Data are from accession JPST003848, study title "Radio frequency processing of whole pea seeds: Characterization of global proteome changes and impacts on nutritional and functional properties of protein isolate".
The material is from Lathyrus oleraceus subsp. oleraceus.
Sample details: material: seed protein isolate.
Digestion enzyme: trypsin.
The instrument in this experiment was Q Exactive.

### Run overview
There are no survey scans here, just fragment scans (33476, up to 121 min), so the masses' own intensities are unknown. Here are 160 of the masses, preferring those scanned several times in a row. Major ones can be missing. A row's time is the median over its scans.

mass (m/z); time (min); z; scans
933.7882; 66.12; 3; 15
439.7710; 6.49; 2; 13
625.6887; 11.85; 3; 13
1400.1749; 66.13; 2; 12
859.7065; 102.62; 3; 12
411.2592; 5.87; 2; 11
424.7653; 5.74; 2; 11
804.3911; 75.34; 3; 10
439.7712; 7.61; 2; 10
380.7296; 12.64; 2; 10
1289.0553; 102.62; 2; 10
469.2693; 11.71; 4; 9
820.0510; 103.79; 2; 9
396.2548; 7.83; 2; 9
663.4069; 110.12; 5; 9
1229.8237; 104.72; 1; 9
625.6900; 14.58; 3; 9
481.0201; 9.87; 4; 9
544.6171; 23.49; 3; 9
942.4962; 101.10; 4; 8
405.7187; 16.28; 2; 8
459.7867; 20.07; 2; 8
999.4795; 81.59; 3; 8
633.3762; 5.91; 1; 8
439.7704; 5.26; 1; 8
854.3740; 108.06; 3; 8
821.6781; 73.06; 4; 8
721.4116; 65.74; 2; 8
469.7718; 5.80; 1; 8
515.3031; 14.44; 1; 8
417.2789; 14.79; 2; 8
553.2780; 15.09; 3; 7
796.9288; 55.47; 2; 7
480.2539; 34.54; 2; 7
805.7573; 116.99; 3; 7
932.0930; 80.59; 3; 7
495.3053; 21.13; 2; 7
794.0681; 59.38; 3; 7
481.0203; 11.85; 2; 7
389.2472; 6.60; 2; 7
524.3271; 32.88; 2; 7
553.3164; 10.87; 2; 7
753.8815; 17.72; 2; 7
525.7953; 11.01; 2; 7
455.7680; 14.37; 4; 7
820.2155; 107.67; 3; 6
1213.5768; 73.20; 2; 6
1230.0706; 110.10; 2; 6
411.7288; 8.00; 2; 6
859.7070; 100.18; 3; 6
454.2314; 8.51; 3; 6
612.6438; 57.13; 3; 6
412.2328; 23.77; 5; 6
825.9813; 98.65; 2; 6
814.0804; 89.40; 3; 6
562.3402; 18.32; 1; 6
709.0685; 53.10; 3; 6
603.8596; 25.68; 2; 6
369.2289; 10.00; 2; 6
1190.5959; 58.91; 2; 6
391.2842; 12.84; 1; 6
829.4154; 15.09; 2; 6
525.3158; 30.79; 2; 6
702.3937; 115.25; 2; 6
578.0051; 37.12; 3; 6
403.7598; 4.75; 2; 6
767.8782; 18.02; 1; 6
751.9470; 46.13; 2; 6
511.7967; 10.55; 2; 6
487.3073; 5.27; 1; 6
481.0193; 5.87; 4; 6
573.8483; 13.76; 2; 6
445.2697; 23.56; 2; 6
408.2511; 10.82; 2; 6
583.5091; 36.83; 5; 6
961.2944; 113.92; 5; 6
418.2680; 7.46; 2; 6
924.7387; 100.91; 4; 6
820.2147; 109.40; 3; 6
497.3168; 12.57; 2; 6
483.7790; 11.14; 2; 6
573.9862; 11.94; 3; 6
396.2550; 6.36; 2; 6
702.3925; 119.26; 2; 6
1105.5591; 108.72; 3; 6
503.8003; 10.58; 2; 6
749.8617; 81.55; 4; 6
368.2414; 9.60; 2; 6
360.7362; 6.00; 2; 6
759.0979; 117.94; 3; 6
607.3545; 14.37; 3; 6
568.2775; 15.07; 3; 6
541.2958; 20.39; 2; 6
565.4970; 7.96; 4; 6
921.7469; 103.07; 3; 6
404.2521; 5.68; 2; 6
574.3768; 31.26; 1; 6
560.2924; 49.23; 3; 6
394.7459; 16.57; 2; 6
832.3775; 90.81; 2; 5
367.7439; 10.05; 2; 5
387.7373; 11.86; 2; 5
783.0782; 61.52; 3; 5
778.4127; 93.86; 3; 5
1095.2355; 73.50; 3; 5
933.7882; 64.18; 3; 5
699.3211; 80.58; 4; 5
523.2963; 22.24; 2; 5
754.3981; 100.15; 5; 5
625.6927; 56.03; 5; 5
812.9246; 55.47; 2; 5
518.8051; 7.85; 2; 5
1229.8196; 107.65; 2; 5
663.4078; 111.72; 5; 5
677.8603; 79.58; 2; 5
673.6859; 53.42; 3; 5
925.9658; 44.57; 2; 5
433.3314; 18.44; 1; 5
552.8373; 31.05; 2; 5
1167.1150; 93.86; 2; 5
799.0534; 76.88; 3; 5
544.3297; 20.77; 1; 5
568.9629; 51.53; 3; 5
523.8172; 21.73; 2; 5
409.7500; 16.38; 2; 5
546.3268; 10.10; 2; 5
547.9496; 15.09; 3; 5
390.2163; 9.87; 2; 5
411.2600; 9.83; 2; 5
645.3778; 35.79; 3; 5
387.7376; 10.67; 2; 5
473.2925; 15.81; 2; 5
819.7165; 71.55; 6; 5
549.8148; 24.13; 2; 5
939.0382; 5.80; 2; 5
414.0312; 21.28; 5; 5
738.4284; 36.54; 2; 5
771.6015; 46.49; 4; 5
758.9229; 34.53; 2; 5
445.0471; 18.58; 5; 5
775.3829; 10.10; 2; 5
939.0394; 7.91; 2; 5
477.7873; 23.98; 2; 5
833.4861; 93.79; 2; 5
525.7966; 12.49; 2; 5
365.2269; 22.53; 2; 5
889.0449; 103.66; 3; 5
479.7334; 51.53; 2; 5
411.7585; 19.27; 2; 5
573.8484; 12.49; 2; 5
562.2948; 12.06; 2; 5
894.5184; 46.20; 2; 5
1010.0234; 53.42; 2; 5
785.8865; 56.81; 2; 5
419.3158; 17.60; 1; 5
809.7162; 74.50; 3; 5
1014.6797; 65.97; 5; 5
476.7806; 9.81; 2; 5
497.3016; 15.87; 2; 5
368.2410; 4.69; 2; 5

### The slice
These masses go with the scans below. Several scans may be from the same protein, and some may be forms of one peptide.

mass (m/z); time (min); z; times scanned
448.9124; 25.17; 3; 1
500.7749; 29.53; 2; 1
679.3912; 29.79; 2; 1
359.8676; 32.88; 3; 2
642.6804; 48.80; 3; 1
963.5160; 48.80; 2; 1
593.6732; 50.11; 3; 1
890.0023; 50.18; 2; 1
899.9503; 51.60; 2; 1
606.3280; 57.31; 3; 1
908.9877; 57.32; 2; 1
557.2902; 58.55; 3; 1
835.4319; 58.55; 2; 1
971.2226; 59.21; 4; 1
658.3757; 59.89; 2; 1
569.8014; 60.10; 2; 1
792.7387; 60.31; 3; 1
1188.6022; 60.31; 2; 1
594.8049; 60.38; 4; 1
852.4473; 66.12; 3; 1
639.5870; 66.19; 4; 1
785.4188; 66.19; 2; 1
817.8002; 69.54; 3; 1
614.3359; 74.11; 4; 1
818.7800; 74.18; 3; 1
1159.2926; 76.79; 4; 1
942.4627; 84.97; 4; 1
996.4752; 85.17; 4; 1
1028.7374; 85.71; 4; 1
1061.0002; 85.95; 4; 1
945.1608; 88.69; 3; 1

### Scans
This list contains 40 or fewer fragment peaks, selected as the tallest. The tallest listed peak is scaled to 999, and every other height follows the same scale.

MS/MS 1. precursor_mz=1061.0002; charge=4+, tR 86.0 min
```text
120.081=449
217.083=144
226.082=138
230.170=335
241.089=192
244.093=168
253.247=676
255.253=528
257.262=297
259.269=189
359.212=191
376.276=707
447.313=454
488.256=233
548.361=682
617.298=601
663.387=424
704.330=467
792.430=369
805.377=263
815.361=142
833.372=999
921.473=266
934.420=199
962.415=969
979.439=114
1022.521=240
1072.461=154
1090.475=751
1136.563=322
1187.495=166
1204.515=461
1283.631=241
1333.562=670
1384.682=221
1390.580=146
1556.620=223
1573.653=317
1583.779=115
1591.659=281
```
Identified fragments:
mz,ion
376.28,y1 +K(tmt)
447.31,y2 +A
548.36,y3 +T
663.39,y4 +D
792.43,y5 +E
921.47,y6 +E
1022.52,y7 +T
1136.56,y8 +N
1283.63,y9 +F
1384.68,y10 +T
1583.78,y12 +AQ
359.21,b1 +(tmt)-E
488.26,b2 +E
617.30,b3 +E
704.33,b4 +S
833.37,b5 +E
962.42,b6 +E
1090.48,b7 +Q
1204.52,b8 +N
1333.56,b9 +E
1390.58,b10 +G
1591.66,b12 +NS
815.36,b5-H2O
1072.46,b7-H2O
1187.50,b8-NH3
1573.65,b12-H2O
805.38,a5
934.42,a6
217.08,internal-ES
226.08,internal-NE-H2O
244.09,internal-NE
120.08,imm(F)
230.17,cleaved tag
Ranked matches:
1. (tmt)-EEESEEQNEGNSVLSGFSSEFLAQTFNTEEDTAK(tmt) (confident, 99%)
Protein: Legumin J (LEGJ, P05692)

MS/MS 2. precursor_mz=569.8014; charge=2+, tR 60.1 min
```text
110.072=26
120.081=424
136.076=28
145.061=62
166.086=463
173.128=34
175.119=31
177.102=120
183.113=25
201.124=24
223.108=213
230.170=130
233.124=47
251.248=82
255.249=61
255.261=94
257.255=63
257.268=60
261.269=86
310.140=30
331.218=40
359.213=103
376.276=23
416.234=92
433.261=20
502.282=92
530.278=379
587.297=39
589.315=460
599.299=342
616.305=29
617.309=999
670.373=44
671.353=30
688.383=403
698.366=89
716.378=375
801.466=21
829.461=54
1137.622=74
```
Identified fragments:
mz,ion
166.09,y1 +F
223.11,y2 +G
310.14,y3 +S
359.21,b1 +(tmt)-E
416.23,b2 +G
530.28,b3 +N
617.31,b4 +S
716.38,b5 +V
829.46,b6 +L
599.30,b4-H2O
698.37,b5-H2O
331.22,a1
502.28,a3
589.32,a4
688.38,a5
801.47,a6
145.06,internal-SG
173.13,internal-LS-CO
183.11,internal-LS-H2O
201.12,internal-LS
120.08,imm(F)
230.17,cleaved tag
Ranked matches:
1. (tmt)-EGNSVLSGF (confident, 99%)
Protein: Legumin J (LEGJ, P05692)

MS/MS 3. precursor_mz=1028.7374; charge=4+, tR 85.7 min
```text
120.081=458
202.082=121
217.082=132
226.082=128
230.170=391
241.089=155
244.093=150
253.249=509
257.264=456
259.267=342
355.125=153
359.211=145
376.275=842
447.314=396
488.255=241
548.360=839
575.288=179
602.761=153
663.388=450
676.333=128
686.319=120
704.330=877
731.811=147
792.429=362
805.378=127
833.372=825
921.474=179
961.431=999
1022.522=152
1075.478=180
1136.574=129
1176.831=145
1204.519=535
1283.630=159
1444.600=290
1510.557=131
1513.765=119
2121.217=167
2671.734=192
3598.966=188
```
Against scan 1, this peptide measures about 129.05 Da lighter. Recurring here: scan 1's y2, y3, y4, y5, y6, y7, y8 and y9. Shifted by that mass: scan 1's b4 to 575.29 (b3 here), b5 to 704.33 (b4 here), b6 to 833.37 (b5 here), b7 to 961.43 (b6 here), b8 to 1075.48 (b7 here).
Identified fragments:
mz,ion
376.28,y1 +K(tmt)
447.31,y2 +A
548.36,y3 +T
663.39,y4 +D
792.43,y5 +E
921.47,y6 +E
1022.52,y7 +T
1136.57,y8 +N
1283.63,y9 +F
359.21,b1 +(tmt)-E
488.26,b2 +E
575.29,b3 +S
704.33,b4 +E
833.37,b5 +E
961.43,b6 +Q
1075.48,b7 +N
1204.52,b8 +E
686.32,b4-H2O
1444.60,b11-H2O
676.33,a4
805.38,a5
202.08,internal-NS
217.08,internal-ES
226.08,internal-NE-H2O
244.09,internal-NE
120.08,imm(F)
230.17,cleaved tag
Ranked matches:
1. (tmt)-EESEEQNEGNSVLSGFSSEFLAQTFNTEEDTAK(tmt) (confident, 99%)
Protein: Legumin J (LEGJ, P05692)

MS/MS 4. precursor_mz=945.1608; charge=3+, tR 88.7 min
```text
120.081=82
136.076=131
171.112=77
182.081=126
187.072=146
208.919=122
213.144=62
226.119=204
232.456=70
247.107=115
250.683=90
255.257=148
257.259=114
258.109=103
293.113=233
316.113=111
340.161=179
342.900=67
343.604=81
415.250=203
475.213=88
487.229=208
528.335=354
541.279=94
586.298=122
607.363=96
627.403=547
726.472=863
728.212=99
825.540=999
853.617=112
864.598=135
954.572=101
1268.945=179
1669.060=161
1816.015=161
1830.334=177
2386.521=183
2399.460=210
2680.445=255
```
Identified fragments:
mz,ion
182.08,y1 +Y
415.25,b2 +(tmt)-GQ
528.34,b3 +L
627.40,b4 +V
726.47,b5 +V
825.54,b6 +V
293.11,y2-H2O
171.11,internal-VA
187.07,internal-GE
226.12,internal-PQ
258.11,internal-EQ
316.11,internal-GEE
340.16,internal-PQN
487.23,internal-PQNF
586.30,internal-PQNFV
120.08,imm(F)
136.08,imm(Y)
Ranked matches:
1. (tmt)-GQLVVVPQNFVVAEQAGEEEGLEY (fairly confident, 90%)
Protein: Legumin J (LEGJ, P05692) (or a close relative)

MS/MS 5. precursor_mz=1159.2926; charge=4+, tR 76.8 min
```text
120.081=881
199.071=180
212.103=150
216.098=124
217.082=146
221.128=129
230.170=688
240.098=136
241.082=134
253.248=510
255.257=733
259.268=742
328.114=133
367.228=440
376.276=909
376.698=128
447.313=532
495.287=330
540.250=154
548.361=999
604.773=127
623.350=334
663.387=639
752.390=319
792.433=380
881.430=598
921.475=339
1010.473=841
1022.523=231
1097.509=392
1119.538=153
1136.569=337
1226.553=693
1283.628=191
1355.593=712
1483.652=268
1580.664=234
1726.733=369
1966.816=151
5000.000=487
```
Compared with scan 1, the neutral mass is about 393.17 Da heavier. The peaks in common include scan 1's y2, y3, y4, y5, y6, y7, y8 and y9. Moved by the same mass: scan 1's b1 to 752.39 (b4 here), b2 to 881.43 (b5 here), b3 to 1010.47 (b6 here), b4 to 1097.51 (b7 here), b5 to 1226.55 (b8 here).
Identified fragments:
mz,ion
376.28,y1 +K(tmt)
447.31,y2 +A
548.36,y3 +T
663.39,y4 +D
792.43,y5 +E
921.48,y6 +E
1022.52,y7 +T
1136.57,y8 +N
1283.63,y9 +F
367.23,b1 +(tmt)-H
495.29,b2 +Q
623.35,b3 +Q
752.39,b4 +E
376.70,b4^2+
881.43,b5 +E
1010.47,b6 +E
1097.51,b7 +S
1226.55,b8 +E
1355.59,b9 +E
1483.65,b10 +Q
1726.73,b12 +NE
1119.54,y8-NH3
540.25,b7-H2O^2+
604.77,b8-H2O^2+
1580.66,b11-NH3
1966.82,b15-H2O
199.07,internal-ES-H2O
216.10,internal-NT
217.08,internal-ES
120.08,imm(F)
230.17,cleaved tag
Ranked matches:
1. (tmt)-HQQEEESEEQNEGNSVLSGFSSEFLAQTFNTEEDTAK(tmt) (confident, 99%)
Protein: Legumin J (LEGJ, P05692)

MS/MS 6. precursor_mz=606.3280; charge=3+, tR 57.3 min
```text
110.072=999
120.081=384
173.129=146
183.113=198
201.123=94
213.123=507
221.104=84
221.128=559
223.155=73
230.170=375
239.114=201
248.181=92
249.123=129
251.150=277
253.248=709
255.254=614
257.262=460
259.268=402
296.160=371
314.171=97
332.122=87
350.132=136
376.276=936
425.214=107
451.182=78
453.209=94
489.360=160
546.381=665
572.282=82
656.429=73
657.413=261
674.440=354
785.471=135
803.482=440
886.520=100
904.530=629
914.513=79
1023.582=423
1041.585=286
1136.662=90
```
Identified fragments:
mz,ion
376.28,y1 +K(tmt)
489.36,y2 +I
546.38,y3 +G
674.44,y4 +Q
803.48,y5 +E
904.53,y6 +T
1041.59,y7 +H
213.12,b2 +(ac)-AV
314.17,b3 +T
656.43,y4-H2O
657.41,y4-NH3
785.47,y5-H2O
886.52,y6-H2O
1023.58,y7-H2O
1136.66,y8-H2O
296.16,b3-H2O
173.13,internal-VT-CO
183.11,internal-VT-H2O
201.12,internal-VT
221.10,internal-HT-H2O
221.13,internal-TF-CO
223.16,internal-LH-CO
239.11,internal-HT
249.12,internal-TF
251.15,internal-LH
332.12,internal-FSD-H2O
350.13,internal-FSD
451.18,internal-TFSD
453.21,internal-SDLH
110.07,imm(H)
120.08,imm(F)
230.17,cleaved tag
Ranked matches:
1. (ac)-AVTFSDLHTEQGIK(tmt) (confident, 99%)
Protein: Translation elongation factor EF1B beta/delta subunit guanine nucleotide exchange domain-containing protein (KIW84_020638, A0A9D4Y628)

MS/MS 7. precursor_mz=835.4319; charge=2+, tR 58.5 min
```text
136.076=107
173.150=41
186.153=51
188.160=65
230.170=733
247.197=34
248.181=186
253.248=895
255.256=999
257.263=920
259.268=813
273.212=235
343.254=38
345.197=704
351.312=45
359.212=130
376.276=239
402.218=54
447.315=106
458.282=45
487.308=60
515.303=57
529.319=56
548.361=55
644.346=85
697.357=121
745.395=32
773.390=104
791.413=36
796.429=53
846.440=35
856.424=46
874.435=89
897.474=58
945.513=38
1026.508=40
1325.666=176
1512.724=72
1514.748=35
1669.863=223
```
Identified fragments:
mz,ion
376.28,y1 +K[+229.1629]
447.32,y2 +A
796.43,y5 +IC[+45.9877]S
897.47,y6 +T
1026.51,y7 +E
1325.67,y10 +GLE
345.20,b1 +[+229.1629]-N[+0.9840]
402.22,b2 +G
515.30,b3 +L
644.35,b4 +E
773.39,b5 +E
874.44,b6 +T
856.42,b6-H2O
487.31,a3
745.40,a5
846.44,a6
1669.86,precursor
230.17,cleaved tag
Ranked matches:
1. [+229.1629]-N[+0.9840]GLEETIC[+45.9877]SAK[+229.1629] (fairly confident, 90%)
Protein: Legumin J (LEGJ, P05692) (or a close relative)

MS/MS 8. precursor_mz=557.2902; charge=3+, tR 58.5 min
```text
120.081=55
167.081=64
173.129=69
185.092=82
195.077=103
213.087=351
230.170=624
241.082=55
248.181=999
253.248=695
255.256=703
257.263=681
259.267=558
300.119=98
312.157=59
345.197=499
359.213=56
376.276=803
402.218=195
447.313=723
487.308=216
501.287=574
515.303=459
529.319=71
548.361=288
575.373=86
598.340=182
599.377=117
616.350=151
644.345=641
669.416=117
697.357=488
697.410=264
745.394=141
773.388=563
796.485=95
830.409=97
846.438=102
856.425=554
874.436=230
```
The same neutral mass as scan 7, in a different charge state and at about the same time. Shared peaks include that scan's b1, b2, b3, b4, b5, b6, y1 and y2.
Identified fragments:
mz,ion
376.28,y1 +K[+229.1629]
447.31,y2 +A
345.20,b1 +[+229.1629]-N[+0.9840]
402.22,b2 +G
515.30,b3 +L
644.35,b4 +E
773.39,b5 +E
874.44,b6 +T
856.43,b6-H2O
487.31,a3
616.35,a4
745.39,a5
846.44,a6
230.17,cleaved tag
Ranked matches:
1. [+229.1629]-N[+0.9840]GLEETIC[+45.9877]SAK[+229.1629] (fairly confident, 90%)
Protein: Legumin J (LEGJ, P05692) (or a close relative)

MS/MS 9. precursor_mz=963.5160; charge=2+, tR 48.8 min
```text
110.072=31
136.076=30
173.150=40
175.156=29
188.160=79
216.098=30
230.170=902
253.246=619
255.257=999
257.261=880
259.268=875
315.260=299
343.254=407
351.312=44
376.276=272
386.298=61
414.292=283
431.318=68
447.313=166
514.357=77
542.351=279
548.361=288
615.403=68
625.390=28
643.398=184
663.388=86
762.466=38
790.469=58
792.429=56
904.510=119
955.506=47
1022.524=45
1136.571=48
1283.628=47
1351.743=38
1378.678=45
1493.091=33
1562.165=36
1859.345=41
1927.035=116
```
Relative to scan 3, the neutral mass is about 2185.90 Da lighter. Recurring here: that scan's y1, y2, y3, y4, y5, y7, y8 and y9.
Identified fragments:
mz,ion
376.28,y1 +K(tmt)
447.31,y2 +A
548.36,y3 +T
663.39,y4 +D
792.43,y5 +E
1022.52,y7 +TE
1136.57,y8 +N
1283.63,y9 +F
343.25,b1 +(tmt)-L
414.29,b2 +A
542.35,b3 +Q
643.40,b4 +T
790.47,b5 +F
904.51,b6 +N
1378.68,b10
625.39,b4-H2O
315.26,a1
386.30,a2
514.36,a3
615.40,a4
762.47,a5
230.17,cleaved tag
Ranked matches:
1. (tmt)-LAQTFNTEEDTAK(tmt) (confident, 99%)
Protein: Legumin J (LEGJ, P05692) (or a close relative)

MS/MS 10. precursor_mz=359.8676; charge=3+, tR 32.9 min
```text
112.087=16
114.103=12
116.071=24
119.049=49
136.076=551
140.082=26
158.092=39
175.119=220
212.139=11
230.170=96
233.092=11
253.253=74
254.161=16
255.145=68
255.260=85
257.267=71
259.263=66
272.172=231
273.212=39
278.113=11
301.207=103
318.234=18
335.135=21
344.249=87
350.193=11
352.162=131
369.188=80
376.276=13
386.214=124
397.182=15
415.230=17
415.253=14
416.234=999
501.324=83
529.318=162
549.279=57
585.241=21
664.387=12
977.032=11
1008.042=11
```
Identified fragments:
mz,ion
175.12,y1 +R
272.17,y2 +P
386.21,y3 +N
549.28,y4 +Y
301.21,b1 +(tmt)-A
416.23,b2 +D
529.32,b3 +L
158.09,y1-NH3
254.16,y2-H2O
255.15,y2-NH3
369.19,y3-NH3
273.21,a1
501.32,a3
278.11,internal-YN
112.09,imm(R-NH3)
136.08,imm(Y)
230.17,cleaved tag
Ranked matches:
1. (tmt)-ADLYNPR (confident, 99%)
Protein: Legumin J (LEGJ, P05692) (or a close relative)

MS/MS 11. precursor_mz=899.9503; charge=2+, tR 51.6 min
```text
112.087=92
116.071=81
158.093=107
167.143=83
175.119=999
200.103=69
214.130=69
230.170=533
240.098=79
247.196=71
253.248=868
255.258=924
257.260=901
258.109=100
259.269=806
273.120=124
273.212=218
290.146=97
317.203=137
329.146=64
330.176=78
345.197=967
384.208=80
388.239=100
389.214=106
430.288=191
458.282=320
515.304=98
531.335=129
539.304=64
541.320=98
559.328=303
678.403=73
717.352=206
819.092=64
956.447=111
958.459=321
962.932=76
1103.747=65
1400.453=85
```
Identified fragments: none
Ranked matches: unknown

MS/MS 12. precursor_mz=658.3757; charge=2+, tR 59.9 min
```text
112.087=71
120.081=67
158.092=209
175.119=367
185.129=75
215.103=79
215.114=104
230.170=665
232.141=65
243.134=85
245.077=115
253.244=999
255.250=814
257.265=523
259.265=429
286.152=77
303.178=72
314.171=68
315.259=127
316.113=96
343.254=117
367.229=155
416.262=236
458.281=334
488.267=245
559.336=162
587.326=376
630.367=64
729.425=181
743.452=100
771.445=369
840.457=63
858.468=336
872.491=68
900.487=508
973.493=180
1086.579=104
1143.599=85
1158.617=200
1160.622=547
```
Identified fragments:
mz,ion
175.12,y1 +R
232.14,y2 +G
303.18,y3 +A
416.26,y4 +I
729.43,y7 +ALE
858.47,y8 +E
973.49,y9 +D
343.25,b1 +(tmt)-L
458.28,b2 +D
587.33,b3 +E
771.45,b5 +AL
900.49,b6 +E
158.09,y1-NH3
215.11,y2-NH3
286.15,y3-NH3
840.46,y8-H2O
315.26,a1
743.45,a5
872.49,a6
185.13,internal-AL
243.13,internal-LE
245.08,internal-DE
314.17,internal-EAL
316.11,internal-DEA
112.09,imm(R-NH3)
230.17,cleaved tag
Ranked matches:
1. (tmt)-LDEALEIAGR (confident, 99%)
Protein: histone deacetylase (KIW84_060565, A0A9D4W001)

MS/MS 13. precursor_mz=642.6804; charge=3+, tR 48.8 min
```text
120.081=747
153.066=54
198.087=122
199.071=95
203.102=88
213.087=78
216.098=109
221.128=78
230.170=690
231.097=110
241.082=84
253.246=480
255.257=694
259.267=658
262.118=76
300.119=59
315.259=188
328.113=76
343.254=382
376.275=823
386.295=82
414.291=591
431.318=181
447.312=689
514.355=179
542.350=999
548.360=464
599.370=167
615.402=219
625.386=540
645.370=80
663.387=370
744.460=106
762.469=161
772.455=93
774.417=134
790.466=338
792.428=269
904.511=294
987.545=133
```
Same neutral mass as scan 9, in a different charge state and at about the same time. The peaks in common include that scan's b3, b5, b6, y1, y2, y3, y4 and y5.
Identified fragments:
mz,ion
376.28,y1 +K(tmt)
447.31,y2 +A
548.36,y3 +T
663.39,y4 +D
792.43,y5 +E
343.25,b1 +(tmt)-L
414.29,b2 +A
542.35,b3 +Q
790.47,b5 +TF
904.51,b6 +N
774.42,y5-H2O
625.39,b4-H2O
772.46,b5-H2O
987.55,b7-H2O
315.26,a1
386.30,a2
514.36,a3
762.47,a5
198.09,internal-NT-H2O
203.10,internal-TE-CO
213.09,internal-TE-H2O
216.10,internal-NT
231.10,internal-TE
262.12,internal-FN
120.08,imm(F)
230.17,cleaved tag
Ranked matches:
1. (tmt)-LAQTFNTEEDTAK(tmt) (confident, 99%)
Protein: Legumin J (LEGJ, P05692) (or a close relative)

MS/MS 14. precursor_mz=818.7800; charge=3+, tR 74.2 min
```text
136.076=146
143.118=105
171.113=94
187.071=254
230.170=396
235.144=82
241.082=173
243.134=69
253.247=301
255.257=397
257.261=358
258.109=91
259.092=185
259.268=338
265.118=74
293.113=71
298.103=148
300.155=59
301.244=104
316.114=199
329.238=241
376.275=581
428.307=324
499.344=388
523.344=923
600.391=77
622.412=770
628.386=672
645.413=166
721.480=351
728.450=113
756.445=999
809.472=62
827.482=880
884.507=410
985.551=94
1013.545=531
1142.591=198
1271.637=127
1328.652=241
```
Identified fragments:
mz,ion
376.28,y1 +K(tmt)
523.34,y2 +F
622.41,y3 +V
721.48,y4 +V
329.24,b1 +(tmt)-V
428.31,b2 +V
499.34,b3 +A
628.39,b4 +E
756.45,b5 +Q
827.48,b6 +A
884.51,b7 +G
1013.55,b8 +E
1142.59,b9 +E
1271.64,b10 +E
1328.65,b11 +G
809.47,b6-H2O
301.24,a1
600.39,a4
728.45,a5
985.55,a8
143.12,internal-VA-CO
171.11,internal-VA
187.07,internal-GE
241.08,internal-EE-H2O
243.13,internal-LE
258.11,internal-EQ
259.09,internal-EE
265.12,internal-EY-CO
293.11,internal-EY
298.10,internal-GEE-H2O
300.16,internal-VAE
316.11,internal-GEE
136.08,imm(Y)
230.17,cleaved tag
Ranked matches:
1. (tmt)-VVAEQAGEEEGLEYVVFK(tmt) (confident, 99%)
Protein: Legumin J (LEGJ, P05692) (or a close relative)

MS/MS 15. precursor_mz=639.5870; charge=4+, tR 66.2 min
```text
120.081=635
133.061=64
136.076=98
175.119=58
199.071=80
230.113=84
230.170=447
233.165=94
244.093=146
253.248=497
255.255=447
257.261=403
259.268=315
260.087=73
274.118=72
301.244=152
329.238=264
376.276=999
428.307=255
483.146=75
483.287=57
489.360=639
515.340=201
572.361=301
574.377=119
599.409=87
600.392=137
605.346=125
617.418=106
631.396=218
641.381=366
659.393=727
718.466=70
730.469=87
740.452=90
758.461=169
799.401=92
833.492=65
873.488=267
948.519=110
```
Identified fragments:
mz,ion
376.28,y1 +K(tmt)
489.36,y2 +L
617.42,y3 +Q
718.47,y4 +T
833.49,y5 +D
948.52,y6 +D
329.24,b1 +(tmt)-V
428.31,b2 +V
515.34,b3 +S
572.36,b4 +G
659.39,b5 +S
758.46,b6 +V
873.49,b7 +D
599.41,y3-H2O
600.39,y3-NH3
641.38,b5-H2O
740.45,b6-H2O
301.24,a1
631.40,a5
730.47,a6
230.11,internal-TQ
244.09,internal-DQ
260.09,internal-SDG
120.08,imm(F)
230.17,cleaved tag
Ranked matches:
1. (tmt)-VVSGSVDQSDGSFLDDTQLK(tmt) (confident, 99%)
Protein: Ferredoxin (KIW84_074410, A0A9D4VU09)

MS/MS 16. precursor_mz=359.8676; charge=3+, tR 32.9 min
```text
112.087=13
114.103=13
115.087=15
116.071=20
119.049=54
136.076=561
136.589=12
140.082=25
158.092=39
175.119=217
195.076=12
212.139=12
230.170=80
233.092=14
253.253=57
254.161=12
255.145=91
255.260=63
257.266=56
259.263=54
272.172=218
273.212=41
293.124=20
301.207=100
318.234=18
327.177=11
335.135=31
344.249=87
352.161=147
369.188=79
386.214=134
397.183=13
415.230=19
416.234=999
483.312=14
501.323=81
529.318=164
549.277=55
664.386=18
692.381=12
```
Same precursor as scan 10 and at about the same time. Recurring here: that scan's b1, b2, b3, y1, y2, y3 and y4.
Identified fragments:
mz,ion
175.12,y1 +R
272.17,y2 +P
136.59,y2^2+
386.21,y3 +N
549.28,y4 +Y
301.21,b1 +(tmt)-A
416.23,b2 +D
529.32,b3 +L
692.38,b4 +Y
158.09,y1-NH3
254.16,y2-H2O
255.15,y2-NH3
369.19,y3-NH3
273.21,a1
501.32,a3
664.39,a4
112.09,imm(R-NH3)
136.08,imm(Y)
230.17,cleaved tag
Ranked matches:
1. (tmt)-ADLYNPR (confident, 99%)
Protein: Legumin J (LEGJ, P05692) (or a close relative)

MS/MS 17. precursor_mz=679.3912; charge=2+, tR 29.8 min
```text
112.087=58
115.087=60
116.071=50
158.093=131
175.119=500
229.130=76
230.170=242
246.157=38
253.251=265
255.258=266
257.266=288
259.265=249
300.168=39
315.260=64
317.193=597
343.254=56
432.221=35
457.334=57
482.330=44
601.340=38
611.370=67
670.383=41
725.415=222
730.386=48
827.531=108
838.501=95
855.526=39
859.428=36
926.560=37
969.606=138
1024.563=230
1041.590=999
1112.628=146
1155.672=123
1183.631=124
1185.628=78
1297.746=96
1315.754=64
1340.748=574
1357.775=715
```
Identified fragments:
mz,ion
175.12,y1 +R
246.16,y2 +A
317.19,y3 +A
432.22,y4 +D
730.39,y7 +NIA
859.43,y8 +E
343.25,b1 +(tmt)-I
855.53,b5
926.56,b6 +A
1041.59,b7 +D
1112.63,b8 +A
158.09,y1-NH3
229.13,y2-NH3
300.17,y3-NH3
482.33,b2-NH3
611.37,b3-NH3
725.42,b4-NH3
838.50,b5-NH3
1024.56,b7-NH3
315.26,a1
827.53,a5
670.38,precursor-H2O^2+
1357.78,precursor
112.09,imm(R-NH3)
230.17,cleaved tag
Ranked matches:
1. (tmt)-IRENIADAAR (confident, 99%)
Protein: Legumin J (LEGJ, P05692)

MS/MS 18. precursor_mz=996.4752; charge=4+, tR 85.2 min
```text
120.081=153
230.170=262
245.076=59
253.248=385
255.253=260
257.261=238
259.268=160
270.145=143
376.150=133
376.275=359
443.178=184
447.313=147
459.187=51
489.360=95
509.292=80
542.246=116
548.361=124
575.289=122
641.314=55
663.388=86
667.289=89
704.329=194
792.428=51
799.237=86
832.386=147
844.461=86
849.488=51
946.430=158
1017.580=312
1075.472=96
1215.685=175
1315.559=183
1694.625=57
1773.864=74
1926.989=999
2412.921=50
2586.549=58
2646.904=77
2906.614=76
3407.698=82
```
Compared with scan 3, the neutral mass is about 129.05 Da lighter. The peaks in common include that scan's y1, y2, y3, y4 and y5. Shifted by that mass: scan 3's b4 to 575.29 (b3 here), b5 to 704.33 (b4 here), b6 to 832.39 (b5 here), b7 to 946.43 (b6 here), b8 to 1075.47 (b7 here).
Identified fragments:
mz,ion
376.28,y1 +K(tmt)
447.31,y2 +A
548.36,y3 +T
663.39,y4 +D
792.43,y5 +E
575.29,b3 +(tmt)-ESE
704.33,b4 +E
832.39,b5 +Q
946.43,b6 +N
1075.47,b7 +E
1315.56,b10-H2O
120.08,imm(F)
230.17,cleaved tag
Ranked matches:
1. (tmt)-ESEEQNEGNSVLSGFSSEFLAQTFNTEEDTAK(tmt) (fairly confident, 90%)
Protein: Legumin J (LEGJ, P05692)

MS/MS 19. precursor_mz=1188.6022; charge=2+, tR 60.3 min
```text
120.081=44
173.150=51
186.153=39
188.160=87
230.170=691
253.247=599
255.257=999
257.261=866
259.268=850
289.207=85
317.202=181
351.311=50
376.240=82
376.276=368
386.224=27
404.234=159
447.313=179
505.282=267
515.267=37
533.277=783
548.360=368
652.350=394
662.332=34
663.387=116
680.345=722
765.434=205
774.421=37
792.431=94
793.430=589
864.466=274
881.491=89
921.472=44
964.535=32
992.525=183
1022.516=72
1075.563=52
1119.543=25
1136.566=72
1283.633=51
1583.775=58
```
Compared with scan 13, the neutral mass is about 450.17 Da heavier. Shared peaks include scan 13's y1, y2, y3, y4 and y5. Shifted by that mass: that scan's b1 to 793.43 (b5 here), b2 to 864.47 (b6 here), b3 to 992.53 (b7 here).
Identified fragments:
mz,ion
376.28,y1 +K(tmt)
447.31,y2 +A
548.36,y3 +T
663.39,y4 +D
792.43,y5 +E
921.47,y6 +E
1022.52,y7 +T
1136.57,y8 +N
1283.63,y9 +F
1583.78,y12 +AQT
317.20,b1 +(tmt)-S
404.23,b2 +S
533.28,b3 +E
680.35,b4 +F
793.43,b5 +L
864.47,b6 +A
992.53,b7 +Q
774.42,y5-H2O
1119.54,y8-NH3
386.22,b2-H2O
515.27,b3-H2O
662.33,b4-H2O
1075.56,b8-H2O
289.21,a1
376.24,a2
505.28,a3
652.35,a4
765.43,a5
964.54,a7
120.08,imm(F)
230.17,cleaved tag
Ranked matches:
1. (tmt)-SSEFLAQTFNTEEDTAK(tmt) (confident, 99%)
Protein: Legumin J (LEGJ, P05692) (or a close relative)

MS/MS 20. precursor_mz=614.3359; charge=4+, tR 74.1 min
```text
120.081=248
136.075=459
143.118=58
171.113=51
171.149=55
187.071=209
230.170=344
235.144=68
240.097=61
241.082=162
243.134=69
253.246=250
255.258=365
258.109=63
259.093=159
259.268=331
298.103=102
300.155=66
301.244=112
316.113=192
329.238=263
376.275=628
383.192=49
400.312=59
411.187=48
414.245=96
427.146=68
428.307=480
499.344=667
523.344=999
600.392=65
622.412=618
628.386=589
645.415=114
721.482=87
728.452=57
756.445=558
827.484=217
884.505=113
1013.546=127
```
Same neutral mass as scan 14, in a different charge state and at about the same time. Shared peaks include that scan's b5, b6, b7, b8, y1, y2, y3 and y4.
Identified fragments:
mz,ion
376.28,y1 +K(tmt)
523.34,y2 +F
622.41,y3 +V
721.48,y4 +V
329.24,b1 +(tmt)-V
428.31,b2 +V
499.34,b3 +A
628.39,b4 +E
756.45,b5 +Q
827.48,b6 +A
884.51,b7 +G
1013.55,b8 +E
301.24,a1
400.31,a2
600.39,a4
728.45,a5
143.12,internal-VA-CO
171.11,internal-VA
187.07,internal-GE
240.10,internal-EQ-H2O
241.08,internal-EE-H2O
243.13,internal-LE
258.11,internal-EQ
259.09,internal-EE
298.10,internal-GEE-H2O
300.16,internal-VAE
316.11,internal-GEE
120.08,imm(F)
136.08,imm(Y)
230.17,cleaved tag
Ranked matches:
1. (tmt)-VVAEQAGEEEGLEYVVFK(tmt) (confident, 99%)
Protein: Legumin J (LEGJ, P05692) (or a close relative)

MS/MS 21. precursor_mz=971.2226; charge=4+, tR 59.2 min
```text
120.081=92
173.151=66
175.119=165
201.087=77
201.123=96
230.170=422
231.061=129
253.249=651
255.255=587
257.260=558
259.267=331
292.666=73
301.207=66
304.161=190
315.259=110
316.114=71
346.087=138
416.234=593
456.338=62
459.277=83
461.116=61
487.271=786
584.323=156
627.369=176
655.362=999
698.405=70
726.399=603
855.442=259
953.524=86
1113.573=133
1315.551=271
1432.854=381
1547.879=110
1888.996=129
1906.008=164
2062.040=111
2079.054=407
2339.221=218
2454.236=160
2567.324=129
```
Identified fragments:
mz,ion
175.12,y1 +R
304.16,y2 +E
1432.85,y8
1547.88,y9 +D
2079.05,y14
1113.57,y15^2+ +F
2339.22,y16 +L
2454.24,y17 +D
2567.32,y18 +L
301.21,b1 +(tmt)-A
416.23,b2 +D
487.27,b3 +A
584.32,b4 +P
655.36,b5 +A
726.40,b6 +A
855.44,b7 +E
1315.55,b11
1889.00,y12-H2O
2062.04,y14-NH3
459.28,a3
627.37,a5
698.41,a6
201.09,internal-AE
231.06,internal-DD
316.11,internal-AED
346.09,internal-DDD
461.12,internal-DDDD
120.08,imm(F)
230.17,cleaved tag
Ranked matches:
1. (tmt)-ADAPAAEDDDDLDLFGDETEDE(me)K(tmt)K(tmt)AAEER (tentative, 40%)
2. (tmt)-ADAPAAEDDDDLDLFGDETEDEK(tmt)K(tmt)AAE(me)ER (tentative, 40%)
3. (tmt)-ADAPAAEDDDDLDLFGDETED(me)EK(tmt)K(tmt)AAEER (doubtful, 5%)
The doubt is over which residue is modified.
Protein: Translation elongation factor EF1B beta/delta subunit guanine nucleotide exchange domain-containing protein (KIW84_020638, A0A9D4Y628)

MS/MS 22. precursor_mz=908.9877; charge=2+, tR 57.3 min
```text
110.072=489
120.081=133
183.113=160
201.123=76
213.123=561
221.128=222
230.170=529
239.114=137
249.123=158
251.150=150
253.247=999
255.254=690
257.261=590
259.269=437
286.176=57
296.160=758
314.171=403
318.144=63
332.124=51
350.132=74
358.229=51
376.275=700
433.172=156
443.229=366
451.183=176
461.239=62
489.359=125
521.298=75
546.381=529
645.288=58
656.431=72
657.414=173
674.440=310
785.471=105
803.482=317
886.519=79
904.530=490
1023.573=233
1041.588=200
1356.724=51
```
The same neutral mass as scan 6, at another charge and at about the same time. Recurring here: that scan's b3, y1, y2, y3, y4, y5, y6 and y7.
Identified fragments:
mz,ion
376.28,y1 +K(tmt)
489.36,y2 +I
546.38,y3 +G
674.44,y4 +Q
803.48,y5 +E
904.53,y6 +T
1041.59,y7 +H
521.30,y7^2+
1356.72,y10 +SDL
213.12,b2 +(ac)-AV
314.17,b3 +T
461.24,b4 +F
656.43,y4-H2O
657.41,y4-NH3
785.47,y5-H2O
886.52,y6-H2O
1023.57,y7-H2O
296.16,b3-H2O
443.23,b4-H2O
645.29,b6-H2O
286.18,a3
183.11,internal-VT-H2O
201.12,internal-VT
221.13,internal-TF-CO
239.11,internal-HT
249.12,internal-TF
251.15,internal-LH
332.12,internal-FSD-H2O
350.13,internal-FSD
451.18,internal-TFSD
110.07,imm(H)
120.08,imm(F)
230.17,cleaved tag
Ranked matches:
1. (ac)-AVTFSDLHTEQGIK(tmt) (confident, 99%)
Protein: Translation elongation factor EF1B beta/delta subunit guanine nucleotide exchange domain-containing protein (KIW84_020638, A0A9D4Y628)

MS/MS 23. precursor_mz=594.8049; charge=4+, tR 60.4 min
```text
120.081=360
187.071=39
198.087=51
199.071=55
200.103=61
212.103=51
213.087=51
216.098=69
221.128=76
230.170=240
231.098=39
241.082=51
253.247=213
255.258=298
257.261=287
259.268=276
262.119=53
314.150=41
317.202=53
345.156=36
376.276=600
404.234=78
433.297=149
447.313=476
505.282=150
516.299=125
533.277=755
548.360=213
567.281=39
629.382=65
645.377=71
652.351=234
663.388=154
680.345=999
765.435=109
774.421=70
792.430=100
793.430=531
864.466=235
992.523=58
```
The same neutral mass as scan 19, in a different charge state and at about the same time. The peaks in common include scan 19's b5, b6, b7, y1, y2, y3, y4 and y5.
Identified fragments:
mz,ion
376.28,y1 +K(tmt)
447.31,y2 +A
548.36,y3 +T
663.39,y4 +D
792.43,y5 +E
317.20,b1 +(tmt)-S
404.23,b2 +S
533.28,b3 +E
680.35,b4 +F
793.43,b5 +L
864.47,b6 +A
992.52,b7 +Q
645.38,y4-H2O
774.42,y5-H2O
505.28,a3
652.35,a4
765.44,a5
198.09,internal-NT-H2O
200.10,internal-AQ
213.09,internal-TE-H2O
216.10,internal-NT
231.10,internal-TE
262.12,internal-FN
120.08,imm(F)
230.17,cleaved tag
Ranked matches:
1. (tmt)-SSEFLAQTFNTEEDTAK(tmt) (confident, 99%)
Protein: Legumin J (LEGJ, P05692) (or a close relative)

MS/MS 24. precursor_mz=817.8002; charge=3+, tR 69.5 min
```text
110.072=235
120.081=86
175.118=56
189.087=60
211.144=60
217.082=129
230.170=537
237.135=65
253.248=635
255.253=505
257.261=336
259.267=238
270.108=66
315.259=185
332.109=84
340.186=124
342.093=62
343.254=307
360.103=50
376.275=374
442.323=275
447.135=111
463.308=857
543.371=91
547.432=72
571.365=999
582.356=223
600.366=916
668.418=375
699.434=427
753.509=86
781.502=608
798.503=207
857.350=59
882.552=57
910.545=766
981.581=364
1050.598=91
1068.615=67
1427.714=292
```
Identified fragments:
mz,ion
376.28,y1 +K(tmt)
463.31,y2 +S
600.37,y3 +H
699.43,y4 +V
798.50,y5 +V
343.25,b1 +(tmt)-I
442.32,b2 +V
571.37,b3 +E
668.42,b4 +P
781.50,b5 +L
910.55,b6 +E
981.58,b7 +A
1068.62,b8 +S
1427.71,b11 +EDD
582.36,y3-H2O
1050.60,b8-H2O
315.26,a1
543.37,a3
753.51,a5
882.55,a6
189.09,internal-SE-CO
211.14,internal-PL
217.08,internal-SE
237.14,internal-VH
332.11,internal-SED
340.19,internal-EPL
342.09,internal-EDD-H2O
360.10,internal-EDD
447.14,internal-SEDD
110.07,imm(H)
230.17,cleaved tag
Ranked matches:
1. (tmt)-IVEPLEASEDDLLVVHSK(tmt) (confident, 99%)
Protein: histone deacetylase (KIW84_060565, A0A9D4W001)

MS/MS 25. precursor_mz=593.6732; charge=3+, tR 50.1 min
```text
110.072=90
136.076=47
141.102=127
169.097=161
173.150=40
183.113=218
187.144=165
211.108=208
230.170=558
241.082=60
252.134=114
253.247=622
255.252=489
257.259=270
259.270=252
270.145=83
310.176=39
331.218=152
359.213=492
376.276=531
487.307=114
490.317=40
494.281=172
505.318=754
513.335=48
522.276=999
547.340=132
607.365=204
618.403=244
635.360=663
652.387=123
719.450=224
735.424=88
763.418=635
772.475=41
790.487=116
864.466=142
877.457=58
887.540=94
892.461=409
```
Identified fragments:
mz,ion
376.28,y1 +K(tmt)
505.32,y2 +E
618.40,y3 +I
719.45,y4 +T
790.49,y5 +A
887.54,y6 +P
359.21,b1 +(tmt)-E
522.28,b2 +Y
635.36,b3 +I
763.42,b4 +Q
892.46,b5 +E
487.31,y2-H2O
772.48,y5-H2O
331.22,a1
494.28,a2
607.37,a3
735.42,a4
864.47,a5
141.10,internal-PA-CO
169.10,internal-PA
252.13,internal-PAT-H2O
270.15,internal-PAT
136.08,imm(Y)
230.17,cleaved tag
Ranked matches:
1. (tmt)-EYIQEPATIEK(tmt) (confident, 99%)
Protein: Mitochondrial ATP synthase subunit G protein (KIW84_070559, A0A9D4ZUL7)

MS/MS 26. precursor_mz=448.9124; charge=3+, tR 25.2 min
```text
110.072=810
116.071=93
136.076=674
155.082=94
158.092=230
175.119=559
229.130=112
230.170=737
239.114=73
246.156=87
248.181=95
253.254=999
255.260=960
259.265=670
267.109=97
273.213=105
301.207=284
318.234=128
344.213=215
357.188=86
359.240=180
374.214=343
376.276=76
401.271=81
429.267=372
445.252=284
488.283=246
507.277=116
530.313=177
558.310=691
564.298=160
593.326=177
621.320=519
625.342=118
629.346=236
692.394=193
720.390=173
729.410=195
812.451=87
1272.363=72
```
Identified fragments:
mz,ion
175.12,y1 +R
359.24,y3 +AI
488.28,y4 +E
625.34,y5 +H
344.21,b1 +(tmt)-N
507.28,b2 +Y
564.30,b3 +G
621.32,b4 +G
720.39,b5 +V
158.09,y1-NH3
593.33,a4
692.39,a5
110.07,imm(H)
136.08,imm(Y)
230.17,cleaved tag
Ranked matches:
1. (tmt)-NYGGVHEAIR (fairly confident, 95%)
Protein: COP9 signalosome complex subunit 8 (KIW84_015797, A0A9D5H172)

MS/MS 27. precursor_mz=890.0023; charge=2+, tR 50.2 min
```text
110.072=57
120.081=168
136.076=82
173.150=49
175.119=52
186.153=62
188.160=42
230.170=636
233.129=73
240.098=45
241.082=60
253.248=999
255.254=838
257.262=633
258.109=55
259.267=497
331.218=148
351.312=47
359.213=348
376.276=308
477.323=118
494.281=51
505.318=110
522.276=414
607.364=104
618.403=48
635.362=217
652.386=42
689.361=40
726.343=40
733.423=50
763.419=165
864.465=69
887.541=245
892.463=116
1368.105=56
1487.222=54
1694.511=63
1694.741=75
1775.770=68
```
The same neutral mass as scan 25, at another charge and at about the same time. Shared peaks include that scan's b2, b3, b4, b5, y1, y2, y3 and y6.
Identified fragments:
mz,ion
376.28,y1 +K(tmt)
505.32,y2 +E
618.40,y3 +I
887.54,y6 +PAT
359.21,b1 +(tmt)-E
522.28,b2 +Y
635.36,b3 +I
763.42,b4 +Q
892.46,b5 +E
331.22,a1
494.28,a2
607.36,a3
864.47,a5
136.08,imm(Y)
230.17,cleaved tag
Ranked matches:
1. (tmt)-EYIQEPATIEK(tmt) (confident, 99%)
Protein: Mitochondrial ATP synthase subunit G protein (KIW84_070559, A0A9D4ZUL7)

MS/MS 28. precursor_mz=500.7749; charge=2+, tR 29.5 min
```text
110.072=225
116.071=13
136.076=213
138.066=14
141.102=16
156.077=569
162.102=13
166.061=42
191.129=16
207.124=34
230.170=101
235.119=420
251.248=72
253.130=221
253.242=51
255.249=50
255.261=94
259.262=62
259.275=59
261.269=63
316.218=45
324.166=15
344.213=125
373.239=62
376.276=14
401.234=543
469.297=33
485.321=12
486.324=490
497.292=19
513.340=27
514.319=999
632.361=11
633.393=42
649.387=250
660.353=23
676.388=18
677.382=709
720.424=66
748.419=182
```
Identified fragments:
mz,ion
156.08,y1 +H
253.13,y2 +P
324.17,y3 +A
344.21,b1 +(tmt)-N
401.23,b2 +G
514.32,b3 +I
677.38,b4 +Y
748.42,b5 +A
138.07,y1-H2O
235.12,y2-H2O
497.29,b3-NH3
660.35,b4-NH3
316.22,a1
373.24,a2
486.32,a3
649.39,a4
720.42,a5
110.07,imm(H)
136.08,imm(Y)
230.17,cleaved tag
Ranked matches:
1. (tmt)-NGIYAPH (confident, 99%)
Protein: Legumin J (LEGJ, P05692) (or a close relative)

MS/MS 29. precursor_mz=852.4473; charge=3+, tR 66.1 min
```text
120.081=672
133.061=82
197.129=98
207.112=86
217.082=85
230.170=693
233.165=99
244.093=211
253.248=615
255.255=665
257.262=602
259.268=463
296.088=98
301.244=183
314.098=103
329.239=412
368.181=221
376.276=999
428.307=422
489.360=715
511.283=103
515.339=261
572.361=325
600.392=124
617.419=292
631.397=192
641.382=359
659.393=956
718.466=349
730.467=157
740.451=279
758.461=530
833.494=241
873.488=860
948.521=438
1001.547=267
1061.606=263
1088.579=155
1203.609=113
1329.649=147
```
The same neutral mass as scan 15, in a different charge state and at about the same time. Shared peaks include that scan's b6, b7, y1, y2, y3, y4, y5 and y6.
Identified fragments:
mz,ion
376.28,y1 +K(tmt)
489.36,y2 +L
617.42,y3 +Q
718.47,y4 +T
833.49,y5 +D
948.52,y6 +D
1061.61,y7 +L
329.24,b1 +(tmt)-V
428.31,b2 +V
515.34,b3 +S
572.36,b4 +G
659.39,b5 +S
758.46,b6 +V
873.49,b7 +D
1001.55,b8 +Q
1088.58,b9 +S
1203.61,b10 +D
600.39,y3-NH3
641.38,b5-H2O
740.45,b6-H2O
1329.65,b12-H2O
301.24,a1
631.40,a5
730.47,a6
217.08,internal-DT
244.09,internal-DQ
120.08,imm(F)
230.17,cleaved tag
Ranked matches:
1. (tmt)-VVSGSVDQSDGSFLDDTQLK(tmt) (confident, 99%)
Protein: Ferredoxin (KIW84_074410, A0A9D4VU09)

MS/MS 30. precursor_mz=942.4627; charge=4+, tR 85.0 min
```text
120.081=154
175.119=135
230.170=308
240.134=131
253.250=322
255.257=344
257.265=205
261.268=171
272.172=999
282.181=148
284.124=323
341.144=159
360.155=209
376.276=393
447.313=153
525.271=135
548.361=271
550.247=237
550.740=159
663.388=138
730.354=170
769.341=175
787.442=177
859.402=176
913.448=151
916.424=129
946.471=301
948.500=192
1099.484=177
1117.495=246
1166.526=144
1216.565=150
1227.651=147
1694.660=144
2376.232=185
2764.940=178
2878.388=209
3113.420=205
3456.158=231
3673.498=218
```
Relative to scan 18, this peptide measures about 216.05 Da lighter. Recurring here: that scan's y1, y2, y3 and y4. Shifted by that mass: scan 18's b7 to 859.40 (b5 here).
Identified fragments:
mz,ion
376.28,y1 +K(tmt)
447.31,y2 +A
548.36,y3 +T
663.39,y4 +D
730.35,b4
859.40,b5 +E
916.42,b6 +G
1117.50,b8 +NS
1216.57,b9 +V
1099.48,b8-H2O
120.08,imm(F)
230.17,cleaved tag
Ranked matches:
1. (tmt)-EEQNEGNSVLSGFSSEFLAQTFNTEEDTAK(tmt) (fairly confident, 90%)
Protein: Legumin J (LEGJ, P05692)

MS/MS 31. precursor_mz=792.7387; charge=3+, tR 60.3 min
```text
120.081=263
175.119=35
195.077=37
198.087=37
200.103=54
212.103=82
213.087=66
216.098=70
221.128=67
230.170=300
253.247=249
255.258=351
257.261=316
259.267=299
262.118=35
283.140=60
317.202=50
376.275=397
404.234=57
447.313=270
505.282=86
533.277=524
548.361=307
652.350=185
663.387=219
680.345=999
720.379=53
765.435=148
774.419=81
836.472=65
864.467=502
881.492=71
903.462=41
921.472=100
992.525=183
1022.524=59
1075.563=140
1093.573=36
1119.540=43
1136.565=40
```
Same neutral mass as scan 23, in a different charge state and at about the same time. Recurring here: that scan's b3, b4, b6, b7, y1, y2, y3 and y4.
Identified fragments:
mz,ion
376.28,y1 +K(tmt)
447.31,y2 +A
548.36,y3 +T
663.39,y4 +D
921.47,y6 +EE
1022.52,y7 +T
1136.57,y8 +N
317.20,b1 +(tmt)-S
404.23,b2 +S
533.28,b3 +E
680.35,b4 +F
864.47,b6 +LA
992.53,b7 +Q
1093.57,b8 +T
774.42,y5-H2O
903.46,y6-H2O
1119.54,y8-NH3
1075.56,b8-H2O
505.28,a3
652.35,a4
836.47,a6
198.09,internal-NT-H2O
200.10,internal-AQ
216.10,internal-NT
262.12,internal-FN
120.08,imm(F)
230.17,cleaved tag
Ranked matches:
1. (tmt)-SSEFLAQTFNTEEDTAK(tmt) (confident, 99%)
Protein: Legumin J (LEGJ, P05692) (or a close relative)

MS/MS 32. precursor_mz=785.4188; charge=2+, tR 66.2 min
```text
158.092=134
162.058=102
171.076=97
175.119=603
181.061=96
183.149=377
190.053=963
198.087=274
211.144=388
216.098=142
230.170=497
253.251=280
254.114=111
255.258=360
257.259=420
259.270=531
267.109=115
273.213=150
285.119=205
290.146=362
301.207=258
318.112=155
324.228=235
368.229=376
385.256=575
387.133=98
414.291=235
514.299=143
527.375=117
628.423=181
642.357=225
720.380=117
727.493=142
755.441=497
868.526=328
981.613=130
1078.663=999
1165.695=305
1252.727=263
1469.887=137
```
Identified fragments:
mz,ion
175.12,y1 +R
385.26,y3 +PI
514.30,y4 +E
642.36,y5 +Q
755.44,y6 +L
868.53,y7 +L
981.61,y8 +L
1078.66,y9 +P
1165.70,y10 +S
1252.73,y11 +S
190.05,b1 +(ac)-M(ox)
318.11,b2 +Q
158.09,y1-NH3
368.23,y3-NH3
254.11,b2-CH4SO
387.13,b3-H2O
162.06,a1
183.15,internal-PL-CO
198.09,internal-QS-H2O
211.14,internal-PL
216.10,internal-QS
324.23,internal-PLL
Ranked matches:
1. (ac)-M(ox)QSSPLLLQEPIR (confident, 99%)
Protein: Pyruvate kinase (KIW84_064783, A0A9D5A6L6)

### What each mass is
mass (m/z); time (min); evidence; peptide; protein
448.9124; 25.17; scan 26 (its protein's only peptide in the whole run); (tmt)-NYGGVHEAIR; COP9 signalosome complex subunit 8 (A0A9D5H172) (rests on one peptide)
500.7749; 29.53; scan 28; (tmt)-NGIYAPH; LEGJ (or a close relative)
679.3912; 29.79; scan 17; (tmt)-IRENIADAAR; LEGJ
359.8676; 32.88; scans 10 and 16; (tmt)-ADLYNPR; LEGJ (or a close relative)
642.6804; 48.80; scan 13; (tmt)-LAQTFNTEEDTAK(tmt); LEGJ (or a close relative)
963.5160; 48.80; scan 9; (tmt)-LAQTFNTEEDTAK(tmt); LEGJ (or a close relative)
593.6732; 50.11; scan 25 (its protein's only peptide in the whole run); (tmt)-EYIQEPATIEK(tmt); Mitochondrial ATP synthase subunit G protein (A0A9D4ZUL7) (rests on one peptide)
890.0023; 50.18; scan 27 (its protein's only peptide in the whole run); (tmt)-EYIQEPATIEK(tmt); Mitochondrial ATP synthase subunit G protein (A0A9D4ZUL7) (rests on one peptide)
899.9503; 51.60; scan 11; unknown; -
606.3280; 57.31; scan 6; (ac)-AVTFSDLHTEQGIK(tmt); Translation elongation factor EF1B beta/delta subunit guanine nucleotide exchange domain-containing protein (A0A9D4Y628)
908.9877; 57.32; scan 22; (ac)-AVTFSDLHTEQGIK(tmt); Translation elongation factor EF1B beta/delta subunit guanine nucleotide exchange domain-containing protein (A0A9D4Y628)
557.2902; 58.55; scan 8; [+229.1629]-N[+0.9840]GLEETIC[+45.9877]SAK[+229.1629]; LEGJ (or a close relative)
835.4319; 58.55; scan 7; [+229.1629]-N[+0.9840]GLEETIC[+45.9877]SAK[+229.1629]; LEGJ (or a close relative)
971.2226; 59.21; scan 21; (tmt)-ADAPAAEDDDDLDLFGDETEDE(me)K(tmt)K(tmt)AAEER (site uncertain); Translation elongation factor EF1B beta/delta subunit guanine nucleotide exchange domain-containing protein (A0A9D4Y628)
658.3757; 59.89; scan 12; (tmt)-LDEALEIAGR; histone deacetylase (A0A9D4W001)
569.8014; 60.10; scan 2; (tmt)-EGNSVLSGF; LEGJ
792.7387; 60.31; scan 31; (tmt)-SSEFLAQTFNTEEDTAK(tmt); LEGJ (or a close relative)
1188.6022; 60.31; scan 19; (tmt)-SSEFLAQTFNTEEDTAK(tmt); LEGJ (or a close relative)
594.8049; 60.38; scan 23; (tmt)-SSEFLAQTFNTEEDTAK(tmt); LEGJ (or a close relative)
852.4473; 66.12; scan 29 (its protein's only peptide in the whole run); (tmt)-VVSGSVDQSDGSFLDDTQLK(tmt); Ferredoxin (A0A9D4VU09) (rests on one peptide)
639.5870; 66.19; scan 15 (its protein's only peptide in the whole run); (tmt)-VVSGSVDQSDGSFLDDTQLK(tmt); Ferredoxin (A0A9D4VU09) (rests on one peptide)
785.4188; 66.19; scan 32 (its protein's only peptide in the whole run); (ac)-M(ox)QSSPLLLQEPIR; Pyruvate kinase (A0A9D5A6L6) (rests on one peptide)
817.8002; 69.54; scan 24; (tmt)-IVEPLEASEDDLLVVHSK(tmt); histone deacetylase (A0A9D4W001)
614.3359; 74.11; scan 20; (tmt)-VVAEQAGEEEGLEYVVFK(tmt); LEGJ (or a close relative)
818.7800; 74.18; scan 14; (tmt)-VVAEQAGEEEGLEYVVFK(tmt); LEGJ (or a close relative)
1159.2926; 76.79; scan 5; (tmt)-HQQEEESEEQNEGNSVLSGFSSEFLAQTFNTEEDTAK(tmt); LEGJ
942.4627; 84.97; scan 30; (tmt)-EEQNEGNSVLSGFSSEFLAQTFNTEEDTAK(tmt); LEGJ
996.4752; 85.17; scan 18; (tmt)-ESEEQNEGNSVLSGFSSEFLAQTFNTEEDTAK(tmt); LEGJ
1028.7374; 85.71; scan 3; (tmt)-EESEEQNEGNSVLSGFSSEFLAQTFNTEEDTAK(tmt); LEGJ
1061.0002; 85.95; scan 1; (tmt)-EEESEEQNEGNSVLSGFSSEFLAQTFNTEEDTAK(tmt); LEGJ
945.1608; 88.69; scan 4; (tmt)-GQLVVVPQNFVVAEQAGEEEGLEY; LEGJ (or a close relative)

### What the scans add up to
- Scans 1, 2, 3, 4, 5, 7, 8, 9, 10, 13, 14, 16, 17, 18, 19, 20, 23, 28, 30 and 31: 14 peptides of Legumin J (LEGJ, P05692). These scans cover residues 221-257, 322-349, 379-385 and 421-448 of its 503 residues. 7 of the peptides could also come from a close relative.
- Scans 6, 21 and 22: 2 peptides of Translation elongation factor EF1B beta/delta subunit guanine nucleotide exchange domain-containing protein (KIW84_020638, A0A9D4Y628). These scans cover residues 2-15 and 93-121 of its 224 residues.
- Scans 12 and 24: 2 peptides of histone deacetylase (KIW84_060565, A0A9D4W001). These scans cover residues 77-94 and 254-263 of its 347 residues.